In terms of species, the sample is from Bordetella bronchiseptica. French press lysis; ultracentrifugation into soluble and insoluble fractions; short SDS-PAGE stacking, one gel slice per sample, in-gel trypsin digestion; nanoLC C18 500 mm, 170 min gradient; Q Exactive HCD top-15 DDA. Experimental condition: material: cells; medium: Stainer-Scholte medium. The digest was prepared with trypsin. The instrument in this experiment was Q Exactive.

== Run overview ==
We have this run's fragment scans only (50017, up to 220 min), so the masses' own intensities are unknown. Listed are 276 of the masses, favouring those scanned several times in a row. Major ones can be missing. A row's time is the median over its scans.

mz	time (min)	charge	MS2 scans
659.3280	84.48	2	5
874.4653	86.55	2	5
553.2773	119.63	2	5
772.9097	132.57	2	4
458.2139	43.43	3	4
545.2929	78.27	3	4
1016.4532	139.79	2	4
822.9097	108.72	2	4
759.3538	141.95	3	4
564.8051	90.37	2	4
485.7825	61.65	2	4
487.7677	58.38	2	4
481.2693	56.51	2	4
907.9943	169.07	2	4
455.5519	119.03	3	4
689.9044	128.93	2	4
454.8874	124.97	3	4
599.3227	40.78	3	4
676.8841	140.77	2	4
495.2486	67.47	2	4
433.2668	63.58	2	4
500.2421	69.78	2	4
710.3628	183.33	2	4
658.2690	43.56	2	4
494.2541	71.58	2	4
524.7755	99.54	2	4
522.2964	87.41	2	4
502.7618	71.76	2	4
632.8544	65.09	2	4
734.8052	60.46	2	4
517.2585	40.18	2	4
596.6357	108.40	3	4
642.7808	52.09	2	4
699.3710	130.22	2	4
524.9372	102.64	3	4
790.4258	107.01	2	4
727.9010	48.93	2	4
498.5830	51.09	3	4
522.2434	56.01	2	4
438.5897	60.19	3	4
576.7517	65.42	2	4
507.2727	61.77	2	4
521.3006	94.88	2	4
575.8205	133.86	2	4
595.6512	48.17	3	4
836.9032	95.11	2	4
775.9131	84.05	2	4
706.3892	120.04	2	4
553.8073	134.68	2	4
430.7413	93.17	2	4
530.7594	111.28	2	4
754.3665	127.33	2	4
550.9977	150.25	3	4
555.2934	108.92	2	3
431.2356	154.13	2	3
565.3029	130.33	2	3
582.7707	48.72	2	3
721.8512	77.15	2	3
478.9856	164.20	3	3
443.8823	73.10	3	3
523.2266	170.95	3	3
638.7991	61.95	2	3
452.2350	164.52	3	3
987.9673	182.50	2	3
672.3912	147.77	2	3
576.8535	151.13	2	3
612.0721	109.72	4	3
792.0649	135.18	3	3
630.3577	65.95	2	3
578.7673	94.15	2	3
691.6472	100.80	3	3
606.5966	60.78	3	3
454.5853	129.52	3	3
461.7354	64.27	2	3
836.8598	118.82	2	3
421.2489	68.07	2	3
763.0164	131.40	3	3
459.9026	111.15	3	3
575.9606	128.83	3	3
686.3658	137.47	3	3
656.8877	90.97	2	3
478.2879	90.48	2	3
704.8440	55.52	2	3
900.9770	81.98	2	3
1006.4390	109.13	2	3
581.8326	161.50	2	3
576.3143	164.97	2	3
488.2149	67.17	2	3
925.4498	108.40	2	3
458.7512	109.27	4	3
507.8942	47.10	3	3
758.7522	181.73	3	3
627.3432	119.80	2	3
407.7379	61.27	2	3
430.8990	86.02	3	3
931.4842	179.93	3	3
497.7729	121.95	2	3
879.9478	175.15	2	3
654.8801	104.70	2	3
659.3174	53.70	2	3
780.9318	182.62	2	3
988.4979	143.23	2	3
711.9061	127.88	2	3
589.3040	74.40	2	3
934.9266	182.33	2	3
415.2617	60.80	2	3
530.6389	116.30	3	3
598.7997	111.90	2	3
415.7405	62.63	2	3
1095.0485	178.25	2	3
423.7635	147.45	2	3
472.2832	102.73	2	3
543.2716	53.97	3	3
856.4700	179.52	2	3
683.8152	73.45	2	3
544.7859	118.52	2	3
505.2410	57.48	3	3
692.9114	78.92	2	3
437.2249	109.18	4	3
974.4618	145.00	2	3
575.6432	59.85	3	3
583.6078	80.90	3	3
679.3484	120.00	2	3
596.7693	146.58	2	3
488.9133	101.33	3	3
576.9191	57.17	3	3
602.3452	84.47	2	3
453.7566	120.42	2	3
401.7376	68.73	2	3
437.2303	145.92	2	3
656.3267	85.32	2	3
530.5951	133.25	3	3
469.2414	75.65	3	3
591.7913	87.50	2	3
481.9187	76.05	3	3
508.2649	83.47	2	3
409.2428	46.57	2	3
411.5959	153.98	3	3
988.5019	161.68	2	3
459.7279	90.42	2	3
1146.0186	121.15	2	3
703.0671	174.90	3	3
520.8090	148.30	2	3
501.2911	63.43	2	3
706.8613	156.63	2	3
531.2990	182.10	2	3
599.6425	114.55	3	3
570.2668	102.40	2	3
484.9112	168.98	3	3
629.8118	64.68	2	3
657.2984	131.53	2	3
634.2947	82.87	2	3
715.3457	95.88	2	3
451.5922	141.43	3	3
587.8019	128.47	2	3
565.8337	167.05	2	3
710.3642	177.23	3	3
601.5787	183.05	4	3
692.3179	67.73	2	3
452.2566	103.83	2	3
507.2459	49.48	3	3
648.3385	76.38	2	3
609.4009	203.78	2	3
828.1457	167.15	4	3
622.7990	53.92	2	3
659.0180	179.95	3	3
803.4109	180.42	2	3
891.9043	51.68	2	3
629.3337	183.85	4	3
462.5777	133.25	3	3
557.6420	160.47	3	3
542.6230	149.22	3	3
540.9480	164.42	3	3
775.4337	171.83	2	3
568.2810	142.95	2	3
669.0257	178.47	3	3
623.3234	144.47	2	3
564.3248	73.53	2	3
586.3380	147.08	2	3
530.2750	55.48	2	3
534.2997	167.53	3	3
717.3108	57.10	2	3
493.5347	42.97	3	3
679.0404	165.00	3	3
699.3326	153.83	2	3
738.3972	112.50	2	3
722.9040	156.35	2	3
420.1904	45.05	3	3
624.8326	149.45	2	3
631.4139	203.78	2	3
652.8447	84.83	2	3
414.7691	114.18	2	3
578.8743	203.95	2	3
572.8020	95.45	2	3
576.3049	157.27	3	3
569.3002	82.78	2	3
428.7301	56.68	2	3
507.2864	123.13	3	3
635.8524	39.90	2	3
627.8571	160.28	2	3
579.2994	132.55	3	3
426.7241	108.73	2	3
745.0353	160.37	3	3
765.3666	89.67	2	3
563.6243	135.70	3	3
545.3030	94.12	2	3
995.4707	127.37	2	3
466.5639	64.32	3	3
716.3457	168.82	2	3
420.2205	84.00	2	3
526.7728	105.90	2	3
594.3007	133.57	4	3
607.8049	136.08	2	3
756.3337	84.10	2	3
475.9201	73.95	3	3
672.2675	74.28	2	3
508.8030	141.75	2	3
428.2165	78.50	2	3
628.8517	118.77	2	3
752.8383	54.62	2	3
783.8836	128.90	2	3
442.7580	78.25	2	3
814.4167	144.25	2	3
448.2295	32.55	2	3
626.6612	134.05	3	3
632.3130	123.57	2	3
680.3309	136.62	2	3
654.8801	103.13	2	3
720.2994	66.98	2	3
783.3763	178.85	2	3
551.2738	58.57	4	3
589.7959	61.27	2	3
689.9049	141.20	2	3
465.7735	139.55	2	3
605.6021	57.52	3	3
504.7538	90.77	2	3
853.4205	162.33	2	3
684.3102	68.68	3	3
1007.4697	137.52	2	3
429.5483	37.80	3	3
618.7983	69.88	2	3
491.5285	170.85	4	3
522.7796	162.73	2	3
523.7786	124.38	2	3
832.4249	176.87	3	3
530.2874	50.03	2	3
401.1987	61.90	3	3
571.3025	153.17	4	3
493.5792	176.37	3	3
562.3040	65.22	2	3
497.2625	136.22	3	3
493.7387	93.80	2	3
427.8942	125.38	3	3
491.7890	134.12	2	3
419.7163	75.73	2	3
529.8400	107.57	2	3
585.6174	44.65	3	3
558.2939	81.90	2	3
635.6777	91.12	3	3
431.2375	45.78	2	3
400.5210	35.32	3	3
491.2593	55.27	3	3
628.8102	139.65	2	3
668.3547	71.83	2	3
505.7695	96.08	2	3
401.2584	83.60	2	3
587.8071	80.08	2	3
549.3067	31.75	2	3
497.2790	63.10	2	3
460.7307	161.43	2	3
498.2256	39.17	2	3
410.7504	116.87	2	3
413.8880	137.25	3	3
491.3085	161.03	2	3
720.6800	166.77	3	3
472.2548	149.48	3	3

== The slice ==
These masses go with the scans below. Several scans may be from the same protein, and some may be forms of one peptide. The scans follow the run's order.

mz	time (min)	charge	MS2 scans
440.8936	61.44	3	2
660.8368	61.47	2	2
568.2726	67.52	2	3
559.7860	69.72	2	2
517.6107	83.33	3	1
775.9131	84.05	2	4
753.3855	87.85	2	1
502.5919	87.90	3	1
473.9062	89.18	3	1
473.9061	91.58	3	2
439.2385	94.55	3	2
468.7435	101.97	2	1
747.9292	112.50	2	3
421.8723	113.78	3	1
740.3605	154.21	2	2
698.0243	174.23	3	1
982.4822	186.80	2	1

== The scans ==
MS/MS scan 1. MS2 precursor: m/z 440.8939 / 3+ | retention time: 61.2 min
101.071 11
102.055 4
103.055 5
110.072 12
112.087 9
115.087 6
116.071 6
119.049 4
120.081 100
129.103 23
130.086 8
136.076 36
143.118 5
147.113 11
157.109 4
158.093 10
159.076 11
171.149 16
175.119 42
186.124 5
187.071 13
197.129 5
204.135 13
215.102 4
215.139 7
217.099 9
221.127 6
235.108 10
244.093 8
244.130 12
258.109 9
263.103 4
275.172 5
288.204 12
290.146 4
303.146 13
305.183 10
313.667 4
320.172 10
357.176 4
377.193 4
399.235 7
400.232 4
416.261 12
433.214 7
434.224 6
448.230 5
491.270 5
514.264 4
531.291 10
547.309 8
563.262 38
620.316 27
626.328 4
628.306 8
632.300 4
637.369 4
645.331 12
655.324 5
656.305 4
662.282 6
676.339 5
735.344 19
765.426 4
Candidate: YRQDLNDQLR (firm)
Protein: DNA-directed RNA polymerase subunit beta (rpoB, Q7WRD9)
Peak labels: 175.119: y1, 288.204: y2, 416.261: y3, 531.291: y4, 645.331: y5, 320.172: b2, 448.230: b3, 563.262: b4, 676.339: b5, 157.109: y1-H2O, 158.093: y1-NH3, 399.235: y3-NH3, 514.264: y4-NH3, 628.306: y5-NH3, 303.146: b2-NH3, 357.176: internal QDL, 101.071: imm(Q), 112.087: imm(R-NH3), 136.076: imm(Y)

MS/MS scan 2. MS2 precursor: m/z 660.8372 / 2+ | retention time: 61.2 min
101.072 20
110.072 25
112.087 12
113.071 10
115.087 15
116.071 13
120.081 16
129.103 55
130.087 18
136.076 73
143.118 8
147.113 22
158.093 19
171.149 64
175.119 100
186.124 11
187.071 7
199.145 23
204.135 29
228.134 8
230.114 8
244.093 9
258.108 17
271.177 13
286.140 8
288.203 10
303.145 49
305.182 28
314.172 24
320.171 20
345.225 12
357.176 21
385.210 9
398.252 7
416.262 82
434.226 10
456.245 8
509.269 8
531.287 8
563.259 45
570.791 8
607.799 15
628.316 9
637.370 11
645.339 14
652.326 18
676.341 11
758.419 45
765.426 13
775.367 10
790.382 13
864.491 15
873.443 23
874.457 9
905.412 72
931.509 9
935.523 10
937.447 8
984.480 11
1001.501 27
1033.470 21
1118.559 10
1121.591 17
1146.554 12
Same neutral mass as scan 1, at another charge and at about the same time. Recurring here: scan 1's b2, b4, b5, y1, y2, y3 and y4.
Candidate: YRQDLNDQLR (firm)
Protein: DNA-directed RNA polymerase subunit beta (rpoB, Q7WRD9)
Peak labels: 175.119: y1, 288.203: y2, 416.262: y3, 531.287: y4, 758.419: y6, 873.443: y7, 1001.501: y8, 320.171: b2, 563.259: b4, 676.341: b5, 790.382: b6, 905.412: b7, 1033.470: b8, 1146.554: b9, 158.093: y1-NH3, 271.177: y2-NH3, 398.252: y3-H2O, 984.480: y8-NH3, 570.791: y9-NH3 2+, 303.145: b2-NH3, 1118.559: a9, 652.326: precursor-NH3 2+, 228.134: internal LN, 244.093: internal QD, 357.176: internal QDL, 101.072: imm(Q), 112.087: imm(R-NH3), 136.076: imm(Y)
Probable second peptide in the scan: M(ox)DKGDVIIETGK, charge 2, m/z 661.34; its peaks: 147.113: y1, 204.135: y2, 305.182: y3, 434.226: y4, 775.367: b7, 931.509: y9

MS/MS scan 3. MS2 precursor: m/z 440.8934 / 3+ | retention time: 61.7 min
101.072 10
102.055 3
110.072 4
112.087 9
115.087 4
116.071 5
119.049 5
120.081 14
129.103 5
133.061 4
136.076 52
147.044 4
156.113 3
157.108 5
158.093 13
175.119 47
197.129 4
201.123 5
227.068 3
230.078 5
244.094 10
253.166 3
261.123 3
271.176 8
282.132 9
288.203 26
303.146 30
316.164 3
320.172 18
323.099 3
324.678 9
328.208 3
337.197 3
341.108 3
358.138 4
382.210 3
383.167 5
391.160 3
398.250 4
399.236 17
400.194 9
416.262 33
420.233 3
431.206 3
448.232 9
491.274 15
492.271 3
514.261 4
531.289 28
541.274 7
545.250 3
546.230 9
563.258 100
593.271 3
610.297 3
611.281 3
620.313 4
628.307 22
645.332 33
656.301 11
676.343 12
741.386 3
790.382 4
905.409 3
The same neutral mass as scan 2, at another charge and at about the same time. Recurring here: that scan's b4, b5, b6, b7, y1, y2, y3 and y4.
Candidate: YRQDLNDQLR (firm)
Protein: DNA-directed RNA polymerase subunit beta (rpoB, Q7WRD9)
Peak labels: 175.119: y1, 288.203: y2, 416.262: y3, 531.289: y4, 645.332: y5, 320.172: b2, 448.232: b3, 563.258: b4, 282.132: b4 2+, 676.343: b5, 790.382: b6, 905.409: b7, 157.108: y1-H2O, 158.093: y1-NH3, 271.176: y2-NH3, 398.250: y3-H2O, 399.236: y3-NH3, 514.261: y4-NH3, 628.307: y5-NH3, 741.386: y6-NH3, 303.146: b2-NH3, 431.206: b3-NH3, 545.250: b4-H2O, 546.230: b4-NH3, 420.233: a3, 230.078: internal ND, 244.094: internal QD, 358.138: internal NDQ, 400.194: internal RQD, 101.072: imm(Q), 112.087: imm(R-NH3), 136.076: imm(Y)

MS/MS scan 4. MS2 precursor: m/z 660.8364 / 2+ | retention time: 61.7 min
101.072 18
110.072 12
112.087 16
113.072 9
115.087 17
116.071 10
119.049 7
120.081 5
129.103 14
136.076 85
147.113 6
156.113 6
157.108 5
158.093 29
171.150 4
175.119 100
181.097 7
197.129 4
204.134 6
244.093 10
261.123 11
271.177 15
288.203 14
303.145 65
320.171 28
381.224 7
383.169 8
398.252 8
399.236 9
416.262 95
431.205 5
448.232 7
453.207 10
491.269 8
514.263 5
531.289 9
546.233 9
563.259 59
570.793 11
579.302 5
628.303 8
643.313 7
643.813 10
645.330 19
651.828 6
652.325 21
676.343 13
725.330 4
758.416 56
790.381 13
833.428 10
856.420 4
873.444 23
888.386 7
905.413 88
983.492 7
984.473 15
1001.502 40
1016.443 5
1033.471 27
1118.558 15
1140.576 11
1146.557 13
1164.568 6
The same neutral mass as scan 3, at another charge and at about the same time. The peaks in common include scan 3's b5, b6, b7, y1, y2, y3, y4 and y5.
Candidate: YRQDLNDQLR (firm)
Protein: DNA-directed RNA polymerase subunit beta (rpoB, Q7WRD9)
Peak labels: 175.119: y1, 288.203: y2, 416.262: y3, 531.289: y4, 645.330: y5, 758.416: y6, 873.444: y7, 1001.502: y8, 579.302: y9 2+, 320.171: b2, 448.232: b3, 563.259: b4, 676.343: b5, 790.381: b6, 905.413: b7, 453.207: b7 2+, 1033.471: b8, 1146.557: b9, 157.108: y1-H2O, 158.093: y1-NH3, 271.177: y2-NH3, 398.252: y3-H2O, 399.236: y3-NH3, 514.263: y4-NH3, 628.303: y5-NH3, 856.420: y7-NH3, 983.492: y8-H2O, 984.473: y8-NH3, 1140.576: y9-NH3, 570.793: y9-NH3 2+, 303.145: b2-NH3, 431.205: b3-NH3, 546.233: b4-NH3, 888.386: b7-NH3, 1016.443: b8-NH3, 1118.558: a9, 651.828: precursor-H2O 2+, 652.325: precursor-NH3 2+, 244.093: internal QD, 101.072: imm(Q), 112.087: imm(R-NH3), 136.076: imm(Y)

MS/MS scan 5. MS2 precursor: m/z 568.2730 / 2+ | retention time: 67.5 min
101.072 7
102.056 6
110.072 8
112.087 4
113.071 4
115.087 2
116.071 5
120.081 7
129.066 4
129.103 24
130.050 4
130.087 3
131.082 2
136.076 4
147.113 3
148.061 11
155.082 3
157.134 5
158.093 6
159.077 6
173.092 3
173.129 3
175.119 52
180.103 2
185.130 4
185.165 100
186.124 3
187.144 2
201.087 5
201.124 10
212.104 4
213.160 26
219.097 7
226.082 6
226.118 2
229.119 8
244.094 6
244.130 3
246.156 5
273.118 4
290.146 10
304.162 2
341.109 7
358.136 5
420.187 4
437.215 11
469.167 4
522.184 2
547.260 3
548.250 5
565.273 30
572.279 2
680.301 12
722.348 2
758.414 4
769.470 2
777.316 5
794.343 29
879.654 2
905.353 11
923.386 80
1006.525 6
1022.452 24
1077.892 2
Candidate: IVENDQFDR (firm)
Protein: DNA-directed RNA polymerase subunit beta (rpoB, Q7WRD9)
Peak labels: 175.119: y1, 290.146: y2, 437.215: y3, 565.273: y4, 680.301: y5, 794.343: y6, 923.386: y7, 1022.452: y8, 213.160: b2, 158.093: y1-NH3, 273.118: y2-NH3, 420.187: y3-NH3, 547.260: y4-H2O, 548.250: y4-NH3, 777.316: y6-NH3, 185.165: a2, 201.124: internal VE-CO, 226.082: internal EN-H2O, 229.119: internal VE, 244.094: internal EN, 358.136: internal NDQ, 101.072: imm(Q), 102.056: imm(E), 112.087: imm(R-NH3), 120.081: imm(F)

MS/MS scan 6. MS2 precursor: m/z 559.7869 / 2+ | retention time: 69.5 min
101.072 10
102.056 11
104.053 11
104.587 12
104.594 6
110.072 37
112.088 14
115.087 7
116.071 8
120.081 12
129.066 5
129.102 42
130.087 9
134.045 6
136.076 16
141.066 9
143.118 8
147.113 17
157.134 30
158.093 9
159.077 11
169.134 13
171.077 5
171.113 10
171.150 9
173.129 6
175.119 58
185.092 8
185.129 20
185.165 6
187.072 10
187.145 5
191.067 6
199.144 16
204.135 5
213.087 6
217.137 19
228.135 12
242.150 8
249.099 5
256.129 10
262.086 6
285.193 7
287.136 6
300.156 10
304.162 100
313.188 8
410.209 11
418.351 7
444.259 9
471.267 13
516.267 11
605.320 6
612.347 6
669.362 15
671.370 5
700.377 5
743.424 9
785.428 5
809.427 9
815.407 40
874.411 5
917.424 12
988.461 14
Candidate: IADMLRDER (fair)
Protein: DNA-directed RNA polymerase subunit beta (rpoB, Q7WRD9), if the peptide is right
Peak labels: 175.119: y1, 304.162: y2, 410.209: y6 2+, 185.129: b2, 300.156: b3, 700.377: b6, 815.407: b7, 158.093: y1-NH3, 287.136: y2-NH3, 917.424: y7-NH3, 988.461: y8-NH3, 157.134: a2, 102.056: imm(E), 104.053: imm(M), 112.088: imm(R-NH3)

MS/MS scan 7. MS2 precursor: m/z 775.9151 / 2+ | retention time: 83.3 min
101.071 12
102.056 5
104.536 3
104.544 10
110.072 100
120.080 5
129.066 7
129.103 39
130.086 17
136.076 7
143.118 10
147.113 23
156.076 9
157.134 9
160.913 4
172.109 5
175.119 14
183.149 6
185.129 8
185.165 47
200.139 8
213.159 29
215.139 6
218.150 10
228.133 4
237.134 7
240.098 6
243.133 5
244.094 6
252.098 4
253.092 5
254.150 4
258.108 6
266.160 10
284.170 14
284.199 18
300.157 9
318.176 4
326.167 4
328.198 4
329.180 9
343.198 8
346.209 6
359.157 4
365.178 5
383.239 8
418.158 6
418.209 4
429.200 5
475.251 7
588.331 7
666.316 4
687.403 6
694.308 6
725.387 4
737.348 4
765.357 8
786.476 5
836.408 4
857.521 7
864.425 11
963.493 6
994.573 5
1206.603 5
Candidate: LADEQHAVVLEQAK (firm)
Protein: DNA-directed RNA polymerase subunit beta (rpoB, Q7WRD9)
Peak labels: 147.113: y1, 218.150: y2, 346.209: y3, 475.251: y4, 588.331: y5, 687.403: y6, 786.476: y7, 857.521: y8, 994.573: y9, 185.129: b2, 300.157: b3, 429.200: b4, 694.308: b6, 765.357: b7, 864.425: b8, 963.493: b9, 129.103: y1-H2O, 130.086: y1-NH3, 200.139: y2-H2O, 328.198: y3-H2O, 329.180: y3-NH3, 157.134: a2, 185.165: internal VL-CO, 213.159: internal VL, 215.139: internal LE-CO, 240.098: internal EQ-H2O, 243.133: internal LE, 258.108: internal EQ, 101.071: imm(Q), 102.056: imm(E), 110.072: imm(H)

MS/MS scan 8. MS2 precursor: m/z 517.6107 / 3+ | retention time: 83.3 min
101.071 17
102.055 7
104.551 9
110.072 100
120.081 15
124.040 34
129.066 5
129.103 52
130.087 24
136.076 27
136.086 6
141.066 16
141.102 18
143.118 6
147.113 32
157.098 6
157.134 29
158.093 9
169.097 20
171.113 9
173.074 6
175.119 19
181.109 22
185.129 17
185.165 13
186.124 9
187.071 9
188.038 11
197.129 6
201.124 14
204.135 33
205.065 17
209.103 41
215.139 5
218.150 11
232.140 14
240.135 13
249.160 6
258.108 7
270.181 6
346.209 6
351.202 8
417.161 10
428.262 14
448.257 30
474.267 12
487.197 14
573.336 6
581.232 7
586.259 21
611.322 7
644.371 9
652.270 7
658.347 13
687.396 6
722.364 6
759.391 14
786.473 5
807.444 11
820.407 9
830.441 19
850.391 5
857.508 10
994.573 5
The same neutral mass as scan 7, at another charge and at about the same time. Recurring here: scan 7's b2, y1, y2, y3, y7, y8 and y9.
Candidate: LADEQHAVVLEQAK (firm)
Protein: DNA-directed RNA polymerase subunit beta (rpoB, Q7WRD9)
Peak labels: 147.113: y1, 218.150: y2, 346.209: y3, 786.473: y7, 857.508: y8, 994.573: y9, 185.129: b2, 129.103: y1-H2O, 130.087: y1-NH3, 201.124: y2-NH3, 157.134: a2, 270.181: internal AVV, 101.071: imm(Q), 102.055: imm(E), 110.072: imm(H)

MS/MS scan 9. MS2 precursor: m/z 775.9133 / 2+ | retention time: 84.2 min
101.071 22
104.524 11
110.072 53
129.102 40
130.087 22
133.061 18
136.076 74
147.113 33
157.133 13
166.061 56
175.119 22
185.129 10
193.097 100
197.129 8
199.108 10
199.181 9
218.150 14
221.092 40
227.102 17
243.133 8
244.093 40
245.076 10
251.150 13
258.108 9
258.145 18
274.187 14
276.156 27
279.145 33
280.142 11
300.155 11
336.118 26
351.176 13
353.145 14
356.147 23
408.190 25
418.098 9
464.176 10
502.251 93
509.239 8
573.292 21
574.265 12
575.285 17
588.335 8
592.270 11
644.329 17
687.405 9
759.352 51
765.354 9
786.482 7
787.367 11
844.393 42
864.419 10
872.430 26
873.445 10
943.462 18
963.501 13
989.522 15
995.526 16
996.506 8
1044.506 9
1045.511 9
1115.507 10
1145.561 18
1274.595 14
Same neutral mass as scan 8, at another charge. Recurring here: scan 8's b2, y1 and y2.
Candidate: LADEQHAVVLEQAK (firm)
Protein: DNA-directed RNA polymerase subunit beta (rpoB, Q7WRD9)
Peak labels: 147.113: y1, 218.150: y2, 588.335: y5, 687.405: y6, 185.129: b2, 300.155: b3, 765.354: b7, 864.419: b8, 129.102: y1-H2O, 130.087: y1-NH3, 157.133: a2, 101.071: imm(Q), 110.072: imm(H)

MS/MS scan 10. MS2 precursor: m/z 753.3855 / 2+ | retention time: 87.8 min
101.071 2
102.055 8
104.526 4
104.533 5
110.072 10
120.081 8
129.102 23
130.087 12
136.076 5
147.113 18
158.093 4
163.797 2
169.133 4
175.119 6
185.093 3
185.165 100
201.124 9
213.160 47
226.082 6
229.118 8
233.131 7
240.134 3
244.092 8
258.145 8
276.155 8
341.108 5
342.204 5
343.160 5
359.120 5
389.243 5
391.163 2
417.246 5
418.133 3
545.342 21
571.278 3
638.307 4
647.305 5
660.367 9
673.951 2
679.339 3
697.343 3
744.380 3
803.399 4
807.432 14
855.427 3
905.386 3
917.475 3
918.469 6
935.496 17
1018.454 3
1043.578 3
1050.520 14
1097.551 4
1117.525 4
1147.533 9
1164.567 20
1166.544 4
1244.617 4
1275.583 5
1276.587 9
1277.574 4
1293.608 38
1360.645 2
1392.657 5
Against scan 5, this peptide measures about 370.22 Da heavier. Shared peaks include scan 5's b2. Moved by the same mass: that scan's y1 to 545.342 (y4 here), y2 to 660.367 (y5 here), y3 to 807.432 (y6 here), y4 to 935.496 (y7 here), y5 to 1050.520 (y8 here).
Candidate: IVENDQFDRIEK (firm)
Protein: DNA-directed RNA polymerase subunit beta (rpoB, Q7WRD9)
Peak labels: 147.113: y1, 276.155: y2, 389.243: y3, 545.342: y4, 660.367: y5, 807.432: y6, 935.496: y7, 1050.520: y8, 1164.567: y9, 1293.608: y10, 647.305: y10 2+, 1392.657: y11, 213.160: b2, 342.204: b3, 571.278: b5, 1117.525: b9, 129.102: y1-H2O, 130.087: y1-NH3, 258.145: y2-H2O, 917.475: y7-H2O, 918.469: y7-NH3, 1147.533: y9-NH3, 1275.583: y10-H2O, 1276.587: y10-NH3, 638.307: y10-H2O 2+, 185.165: a2, 744.380: precursor-H2O 2+, 201.124: internal VE-CO, 226.082: internal EN-H2O, 229.118: internal VE, 244.092: internal EN, 341.108: internal END-H2O, 343.160: internal VEN, 359.120: internal END, 391.163: internal DQF, 101.071: imm(Q), 102.055: imm(E), 120.081: imm(F)

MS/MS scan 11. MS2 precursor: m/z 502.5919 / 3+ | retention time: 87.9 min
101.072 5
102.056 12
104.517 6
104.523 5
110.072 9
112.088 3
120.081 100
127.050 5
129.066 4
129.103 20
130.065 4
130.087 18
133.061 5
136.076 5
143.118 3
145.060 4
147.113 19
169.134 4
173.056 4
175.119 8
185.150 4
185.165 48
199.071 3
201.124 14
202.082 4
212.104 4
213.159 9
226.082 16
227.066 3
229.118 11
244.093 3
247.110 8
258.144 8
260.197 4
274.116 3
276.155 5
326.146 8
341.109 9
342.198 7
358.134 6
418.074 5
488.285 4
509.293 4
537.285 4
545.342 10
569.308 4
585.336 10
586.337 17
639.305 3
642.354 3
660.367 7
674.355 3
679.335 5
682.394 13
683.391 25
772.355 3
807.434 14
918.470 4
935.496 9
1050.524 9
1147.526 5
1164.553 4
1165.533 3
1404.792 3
The same neutral mass as scan 10, at another charge and at about the same time. Recurring here: scan 10's y1, y2, y4, y5, y6, y7, y8 and y9.
Candidate: IVENDQFDRIEK (firm)
Protein: DNA-directed RNA polymerase subunit beta (rpoB, Q7WRD9)
Peak labels: 147.113: y1, 276.155: y2, 545.342: y4, 660.367: y5, 807.434: y6, 935.496: y7, 1050.524: y8, 1164.553: y9, 213.159: b2, 342.198: b3, 129.103: y1-H2O, 130.087: y1-NH3, 258.144: y2-H2O, 642.354: y5-H2O, 918.470: y7-NH3, 1147.526: y9-NH3, 185.165: a2, 201.124: internal VE-CO, 226.082: internal EN-H2O, 229.118: internal VE, 244.093: internal EN, 358.134: internal NDQ, 101.072: imm(Q), 102.056: imm(E), 112.088: imm(R-NH3), 120.081: imm(F)

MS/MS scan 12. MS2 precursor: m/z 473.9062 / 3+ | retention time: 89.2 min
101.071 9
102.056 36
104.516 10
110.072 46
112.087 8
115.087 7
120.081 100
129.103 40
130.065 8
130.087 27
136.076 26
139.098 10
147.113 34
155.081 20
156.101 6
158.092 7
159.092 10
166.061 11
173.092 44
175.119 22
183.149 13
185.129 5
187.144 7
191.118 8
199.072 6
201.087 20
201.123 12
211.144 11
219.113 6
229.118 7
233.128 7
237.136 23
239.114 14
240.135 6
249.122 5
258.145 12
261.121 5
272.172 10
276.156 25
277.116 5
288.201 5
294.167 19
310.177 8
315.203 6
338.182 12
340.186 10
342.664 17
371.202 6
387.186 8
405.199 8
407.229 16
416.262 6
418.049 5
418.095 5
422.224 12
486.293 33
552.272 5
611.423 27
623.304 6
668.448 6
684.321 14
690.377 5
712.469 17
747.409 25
Candidate: RHQFDLAFEEK (firm)
Protein: DNA-directed RNA polymerase subunit beta (rpoB, Q7WRD9)
Peak labels: 147.113: y1, 276.156: y2, 405.199: y3, 552.272: y4, 623.304: y5, 294.167: b2, 422.224: b3, 684.321: b5, 342.664: b5 2+, 129.103: y1-H2O, 130.087: y1-NH3, 258.145: y2-H2O, 387.186: y3-H2O, 101.071: imm(Q), 102.056: imm(E), 110.072: imm(H), 112.087: imm(R-NH3), 120.081: imm(F)

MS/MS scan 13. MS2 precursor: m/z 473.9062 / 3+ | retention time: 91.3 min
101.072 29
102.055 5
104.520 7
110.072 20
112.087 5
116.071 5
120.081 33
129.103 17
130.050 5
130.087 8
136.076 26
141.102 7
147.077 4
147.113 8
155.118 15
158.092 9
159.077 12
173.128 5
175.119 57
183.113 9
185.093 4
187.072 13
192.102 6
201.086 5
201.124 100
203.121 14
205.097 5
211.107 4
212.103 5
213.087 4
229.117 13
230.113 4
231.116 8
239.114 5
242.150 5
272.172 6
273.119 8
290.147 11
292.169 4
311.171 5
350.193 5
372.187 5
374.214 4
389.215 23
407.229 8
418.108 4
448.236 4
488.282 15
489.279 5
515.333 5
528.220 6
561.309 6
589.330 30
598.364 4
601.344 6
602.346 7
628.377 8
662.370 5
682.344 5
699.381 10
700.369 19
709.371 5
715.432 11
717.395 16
Candidate: HQFDLAFEEKR (good)
Protein: DNA-directed RNA polymerase subunit beta (rpoB, Q7WRD9)
Peak labels: 175.119: y1, 561.309: y4, 528.220: b4, 158.092: y1-NH3, 101.072: imm(Q), 102.055: imm(E), 110.072: imm(H), 112.087: imm(R-NH3), 120.081: imm(F)

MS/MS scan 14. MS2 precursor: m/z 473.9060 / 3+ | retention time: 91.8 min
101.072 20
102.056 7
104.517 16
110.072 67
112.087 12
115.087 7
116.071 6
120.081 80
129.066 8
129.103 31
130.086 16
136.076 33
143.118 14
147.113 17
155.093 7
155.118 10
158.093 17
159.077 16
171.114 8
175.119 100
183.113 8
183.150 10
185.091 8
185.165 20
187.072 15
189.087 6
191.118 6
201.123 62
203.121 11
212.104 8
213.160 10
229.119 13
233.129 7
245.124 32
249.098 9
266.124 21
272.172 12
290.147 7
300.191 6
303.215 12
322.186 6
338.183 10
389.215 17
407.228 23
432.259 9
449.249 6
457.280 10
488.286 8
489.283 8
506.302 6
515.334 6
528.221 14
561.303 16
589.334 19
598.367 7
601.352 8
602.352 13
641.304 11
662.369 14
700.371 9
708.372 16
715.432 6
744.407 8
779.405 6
Same precursor as scan 13. The peaks in common include that scan's b4, y1 and y4.
Candidate: HQFDLAFEEKR (firm)
Protein: DNA-directed RNA polymerase subunit beta (rpoB, Q7WRD9)
Peak labels: 175.119: y1, 303.215: y2, 432.259: y3, 561.303: y4, 708.372: y5, 779.405: y6, 266.124: b2, 528.221: b4, 641.304: b5, 158.093: y1-NH3, 249.098: b2-NH3, 101.072: imm(Q), 102.056: imm(E), 110.072: imm(H), 112.087: imm(R-NH3), 120.081: imm(F)

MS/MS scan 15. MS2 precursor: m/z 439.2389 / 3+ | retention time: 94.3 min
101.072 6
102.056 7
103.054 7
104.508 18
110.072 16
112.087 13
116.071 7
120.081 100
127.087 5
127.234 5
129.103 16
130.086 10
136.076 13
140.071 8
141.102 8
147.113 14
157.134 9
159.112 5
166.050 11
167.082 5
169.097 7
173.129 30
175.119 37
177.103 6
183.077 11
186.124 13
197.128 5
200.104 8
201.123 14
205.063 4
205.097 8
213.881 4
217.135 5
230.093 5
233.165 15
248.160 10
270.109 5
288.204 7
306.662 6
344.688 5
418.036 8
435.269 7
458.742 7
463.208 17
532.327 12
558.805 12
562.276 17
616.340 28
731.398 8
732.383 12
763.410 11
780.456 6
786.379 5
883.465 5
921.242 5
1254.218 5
Candidate: AQSIIDDELRR (good)
Protein: DNA-directed RNA polymerase subunit beta (rpoB, Q7WRD9)
Peak labels: 175.119: y1, 344.688: y5 2+, 458.742: y7 2+, 558.805: y9 2+, 200.104: b2, 786.379: y6-NH3, 183.077: b2-NH3, 270.109: b3-NH3, 101.072: imm(Q), 102.056: imm(E), 112.087: imm(R-NH3)

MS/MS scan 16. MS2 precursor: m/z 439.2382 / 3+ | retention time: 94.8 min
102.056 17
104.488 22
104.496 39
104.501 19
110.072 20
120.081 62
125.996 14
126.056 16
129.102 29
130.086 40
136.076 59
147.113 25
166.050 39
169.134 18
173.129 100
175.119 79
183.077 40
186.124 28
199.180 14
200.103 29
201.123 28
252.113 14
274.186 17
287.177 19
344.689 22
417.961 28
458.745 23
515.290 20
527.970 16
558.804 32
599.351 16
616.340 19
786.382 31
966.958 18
The same precursor as scan 15. The peaks in common include that scan's b2, y1, y5 2+, y7 2+ and y9 2+.
Candidate: AQSIIDDELRR (firm)
Protein: DNA-directed RNA polymerase subunit beta (rpoB, Q7WRD9)
Peak labels: 175.119: y1, 287.177: y4 2+, 344.689: y5 2+, 458.745: y7 2+, 515.290: y8 2+, 558.804: y9 2+, 200.103: b2, 786.382: y6-NH3, 183.077: b2-NH3, 102.056: imm(E)

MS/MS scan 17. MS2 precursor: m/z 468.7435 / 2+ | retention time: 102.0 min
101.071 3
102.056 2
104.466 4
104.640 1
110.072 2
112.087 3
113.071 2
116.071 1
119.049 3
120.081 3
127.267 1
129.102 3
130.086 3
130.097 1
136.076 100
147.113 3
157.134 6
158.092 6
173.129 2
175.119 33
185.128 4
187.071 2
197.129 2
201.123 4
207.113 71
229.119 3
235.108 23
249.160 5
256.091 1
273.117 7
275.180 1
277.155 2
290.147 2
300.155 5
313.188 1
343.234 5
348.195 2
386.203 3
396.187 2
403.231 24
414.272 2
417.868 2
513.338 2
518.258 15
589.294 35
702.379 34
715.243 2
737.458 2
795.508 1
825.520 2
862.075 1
Candidate: AYLADLDR (firm)
Protein: DNA-directed RNA polymerase subunit beta (rpoB, Q7WRD9)
Peak labels: 175.119: y1, 290.147: y2, 403.231: y3, 518.258: y4, 589.294: y5, 702.379: y6, 235.108: b2, 348.195: b3, 158.092: y1-NH3, 273.117: y2-NH3, 386.203: y3-NH3, 207.113: a2, 157.134: internal LA-CO, 185.128: internal LA, 187.071: internal AD, 201.123: internal DL-CO, 229.119: internal DL, 249.160: internal YL-CO, 277.155: internal YL, 300.155: internal LAD, 112.087: imm(R-NH3), 136.076: imm(Y)

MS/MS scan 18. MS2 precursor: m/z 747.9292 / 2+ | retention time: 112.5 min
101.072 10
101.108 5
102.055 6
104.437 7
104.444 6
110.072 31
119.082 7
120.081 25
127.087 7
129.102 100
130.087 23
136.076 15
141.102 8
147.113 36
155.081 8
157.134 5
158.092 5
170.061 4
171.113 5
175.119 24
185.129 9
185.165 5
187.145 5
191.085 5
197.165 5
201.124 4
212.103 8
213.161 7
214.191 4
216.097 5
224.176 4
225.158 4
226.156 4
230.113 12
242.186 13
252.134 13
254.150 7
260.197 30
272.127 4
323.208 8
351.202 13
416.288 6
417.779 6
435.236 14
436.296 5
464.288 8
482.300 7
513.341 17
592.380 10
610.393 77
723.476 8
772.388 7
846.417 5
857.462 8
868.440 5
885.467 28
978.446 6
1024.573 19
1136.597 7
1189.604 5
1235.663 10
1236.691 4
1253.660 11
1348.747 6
Candidate: KLTQGDELPPGVLK (firm)
Protein: DNA-directed RNA polymerase subunit beta (rpoB, Q7WRD9)
Peak labels: 147.113: y1, 260.197: y2, 416.288: y4, 513.341: y5, 610.393: y6, 723.476: y7, 1024.573: y10, 242.186: b2, 772.388: b7, 885.467: b8, 1136.597: b11, 1235.663: b12, 1348.747: b13, 129.102: y1-H2O, 130.087: y1-NH3, 224.176: b2-H2O, 225.158: b2-NH3, 868.440: b8-NH3, 101.108: a1, 214.191: a2, 127.087: internal PG-CO, 155.081: internal PG, 185.165: internal VL-CO, 212.103: internal TQ-H2O, 213.161: internal VL, 230.113: internal TQ, 252.134: internal PPG, 254.150: internal PGV, 351.202: internal PPGV, 464.288: internal PPGVL, 101.072: imm(Q), 102.055: imm(E)

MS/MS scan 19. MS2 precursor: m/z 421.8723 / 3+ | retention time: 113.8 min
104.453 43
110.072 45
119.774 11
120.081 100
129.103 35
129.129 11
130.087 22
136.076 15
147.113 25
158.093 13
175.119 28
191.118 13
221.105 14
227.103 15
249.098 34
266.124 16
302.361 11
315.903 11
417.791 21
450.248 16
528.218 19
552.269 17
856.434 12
Against scan 14, the neutral mass is about 156.10 Da lighter. The peaks in common include that scan's b2 and b4. Moved by the same mass: scan 14's y2 to 147.113 (y1 here), y5 to 552.269 (y4 here).
Candidate: HQFDLAFEEK (good)
Protein: DNA-directed RNA polymerase subunit beta (rpoB, Q7WRD9)
Peak labels: 147.113: y1, 552.269: y4, 266.124: b2, 528.218: b4, 129.103: y1-H2O, 130.087: y1-NH3, 249.098: b2-NH3, 110.072: imm(H), 120.081: imm(F)

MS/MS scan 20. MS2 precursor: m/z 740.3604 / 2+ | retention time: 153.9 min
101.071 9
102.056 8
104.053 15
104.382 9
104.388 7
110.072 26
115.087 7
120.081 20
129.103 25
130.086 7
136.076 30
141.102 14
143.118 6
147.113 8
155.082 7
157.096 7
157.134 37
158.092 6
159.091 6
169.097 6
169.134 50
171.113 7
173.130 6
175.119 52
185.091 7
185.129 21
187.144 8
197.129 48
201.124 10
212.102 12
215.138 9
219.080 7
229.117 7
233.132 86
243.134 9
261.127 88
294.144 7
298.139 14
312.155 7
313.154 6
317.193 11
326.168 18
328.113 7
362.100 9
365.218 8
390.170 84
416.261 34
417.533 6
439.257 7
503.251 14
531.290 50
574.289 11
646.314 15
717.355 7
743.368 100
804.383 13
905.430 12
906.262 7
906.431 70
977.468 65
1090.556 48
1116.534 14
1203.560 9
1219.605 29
Candidate: M(ox)LELAYPDDVAAR (firm)
Protein: DNA-directed RNA polymerase subunit beta (rpoB, Q7WRD9)
Peak labels: 175.119: y1, 317.193: y3, 416.261: y4, 531.290: y5, 646.314: y6, 743.368: y7, 906.431: y8, 977.468: y9, 1090.556: y10, 1219.605: y11, 261.127: b2, 390.170: b3, 503.251: b4, 574.289: b5, 158.092: y1-NH3, 197.129: b2-CH4SO, 326.168: b3-CH4SO, 439.257: b4-CH4SO, 233.132: a2, 143.118: internal VA-CO, 157.134: internal LA-CO, 171.113: internal VA, 185.129: internal LA, 215.138: internal LE-CO, 243.134: internal LE, 328.113: internal PDD, 102.056: imm(E), 104.053: imm(M), 136.076: imm(Y)

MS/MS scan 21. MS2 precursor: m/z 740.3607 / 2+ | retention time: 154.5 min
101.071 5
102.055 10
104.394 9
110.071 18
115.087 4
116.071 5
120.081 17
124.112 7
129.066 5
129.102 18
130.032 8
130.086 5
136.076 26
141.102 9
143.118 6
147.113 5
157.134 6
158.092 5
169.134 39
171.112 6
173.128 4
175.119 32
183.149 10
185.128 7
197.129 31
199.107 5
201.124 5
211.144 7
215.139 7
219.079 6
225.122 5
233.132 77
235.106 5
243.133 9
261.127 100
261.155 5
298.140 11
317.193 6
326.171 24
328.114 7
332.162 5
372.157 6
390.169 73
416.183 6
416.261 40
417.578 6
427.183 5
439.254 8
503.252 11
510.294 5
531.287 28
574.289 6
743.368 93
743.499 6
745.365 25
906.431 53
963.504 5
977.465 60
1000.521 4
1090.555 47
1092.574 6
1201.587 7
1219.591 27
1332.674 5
Same precursor as scan 20. Recurring here: that scan's y3, y4, y5, y7, y8, y9, y10 and y11.
Candidate: M(ox)LELAYPDDVAAR (firm)
Protein: DNA-directed RNA polymerase subunit beta (rpoB, Q7WRD9)
Peak labels: 175.119: y1, 317.193: y3, 416.261: y4, 531.287: y5, 743.368: y7, 906.431: y8, 977.465: y9, 1090.555: y10, 1219.591: y11, 1332.674: y12, 261.127: b2, 390.169: b3, 503.252: b4, 574.289: b5, 158.092: y1-NH3, 1201.587: y11-H2O, 197.129: b2-CH4SO, 326.171: b3-CH4SO, 372.157: b3-H2O, 439.254: b4-CH4SO, 510.294: b5-CH4SO, 233.132: a2, 143.118: internal VA-CO, 157.134: internal LA-CO, 171.112: internal VA, 185.128: internal LA, 215.139: internal LE-CO, 225.122: internal LE-H2O, 235.106: internal AY, 243.133: internal LE, 328.114: internal PDD, 332.162: internal AYP, 427.183: internal PDDV, 102.055: imm(E), 136.076: imm(Y)

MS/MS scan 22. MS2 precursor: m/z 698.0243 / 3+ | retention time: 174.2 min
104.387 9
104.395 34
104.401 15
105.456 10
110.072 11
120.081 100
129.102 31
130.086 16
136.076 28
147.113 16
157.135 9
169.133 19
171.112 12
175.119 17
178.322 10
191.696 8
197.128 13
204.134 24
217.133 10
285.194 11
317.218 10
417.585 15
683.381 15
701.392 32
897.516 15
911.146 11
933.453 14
Candidate: KGVPFATPVFDGATEEEIGK (good)
Protein: DNA-directed RNA polymerase subunit beta (rpoB, Q7WRD9)
Peak labels: 147.113: y1, 204.134: y2, 317.218: y3, 933.453: y9, 285.194: b3, 701.392: b7, 897.516: b9, 129.102: y1-H2O, 130.086: y1-NH3, 683.381: b7-H2O, 169.133: internal VP-CO, 171.112: internal IG, 197.128: internal VP, 120.081: imm(F)

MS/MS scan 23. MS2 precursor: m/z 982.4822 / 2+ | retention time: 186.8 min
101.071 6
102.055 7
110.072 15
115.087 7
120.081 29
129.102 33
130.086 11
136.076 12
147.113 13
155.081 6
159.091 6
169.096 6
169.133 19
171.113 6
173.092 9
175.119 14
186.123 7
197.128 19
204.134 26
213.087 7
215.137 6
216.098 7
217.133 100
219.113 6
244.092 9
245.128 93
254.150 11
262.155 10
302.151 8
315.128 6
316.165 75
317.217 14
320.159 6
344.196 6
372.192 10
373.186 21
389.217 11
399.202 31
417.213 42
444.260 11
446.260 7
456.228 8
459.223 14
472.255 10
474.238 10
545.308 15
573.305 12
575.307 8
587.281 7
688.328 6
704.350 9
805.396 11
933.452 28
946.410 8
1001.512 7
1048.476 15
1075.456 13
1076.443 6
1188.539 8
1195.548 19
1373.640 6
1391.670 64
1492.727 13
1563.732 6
Compared with scan 22, the neutral mass is about 128.10 Da lighter. Recurring here: that scan's y1, y2, y3 and y9. Shifted by that mass: that scan's b7 to 573.305 (b6 here).
Candidate: GVPFATPVFDGATEEEIGK (firm)
Protein: DNA-directed RNA polymerase subunit beta (rpoB, Q7WRD9)
Peak labels: 147.113: y1, 204.134: y2, 317.217: y3, 446.260: y4, 575.307: y5, 704.350: y6, 805.396: y7, 933.452: y9, 1048.476: y10, 1195.548: y11, 1391.670: y13, 1492.727: y14, 1563.732: y15, 254.150: b3, 472.255: b5, 573.305: b6, 130.086: y1-NH3, 186.123: y2-H2O, 1373.640: y13-H2O, 129.102: a2, 444.260: a5, 545.308: a6, 244.092: internal DGA, 302.151: internal FAT-H2O, 316.165: internal PFA, 320.159: internal FAT, 344.196: internal VPF, 417.213: internal PFAT, 459.223: internal PVFD, 587.281: internal PVFDGA, 102.055: imm(E), 120.081: imm(F)

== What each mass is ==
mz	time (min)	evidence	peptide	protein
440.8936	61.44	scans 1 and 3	YRQDLNDQLR	rpoB
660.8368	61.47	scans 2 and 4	YRQDLNDQLR	rpoB
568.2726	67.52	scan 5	IVENDQFDR	rpoB
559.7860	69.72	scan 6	IADMLRDER (uncertain)	rpoB, if the peptide is right
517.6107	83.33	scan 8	LADEQHAVVLEQAK	rpoB
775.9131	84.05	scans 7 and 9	LADEQHAVVLEQAK	rpoB
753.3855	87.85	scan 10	IVENDQFDRIEK	rpoB
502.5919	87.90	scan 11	IVENDQFDRIEK	rpoB
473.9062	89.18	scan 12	RHQFDLAFEEK	rpoB
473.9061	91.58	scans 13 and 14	HQFDLAFEEKR	rpoB
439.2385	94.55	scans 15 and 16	AQSIIDDELRR	rpoB
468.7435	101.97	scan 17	AYLADLDR	rpoB
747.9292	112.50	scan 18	KLTQGDELPPGVLK	rpoB
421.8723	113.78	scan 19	HQFDLAFEEK	rpoB
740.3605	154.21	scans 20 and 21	M(ox)LELAYPDDVAAR	rpoB
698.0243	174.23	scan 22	KGVPFATPVFDGATEEEIGK	rpoB
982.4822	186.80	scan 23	GVPFATPVFDGATEEEIGK	rpoB

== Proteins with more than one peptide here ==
- Scans 1, 2, 3, 4, 5, 7, 8, 9, 10, 11, 12, 13, 14, 15, 16, 17, 18, 19, 20, 21, 22 and 23: 13 peptides of DNA-directed RNA polymerase subunit beta (rpoB, Q7WRD9). These scans cover residues 951-983, 1006-1013, 1021-1034, 1041-1052, 1054-1067 and 1196-1228 of its 1370 residues. Scan 6 may belong here too.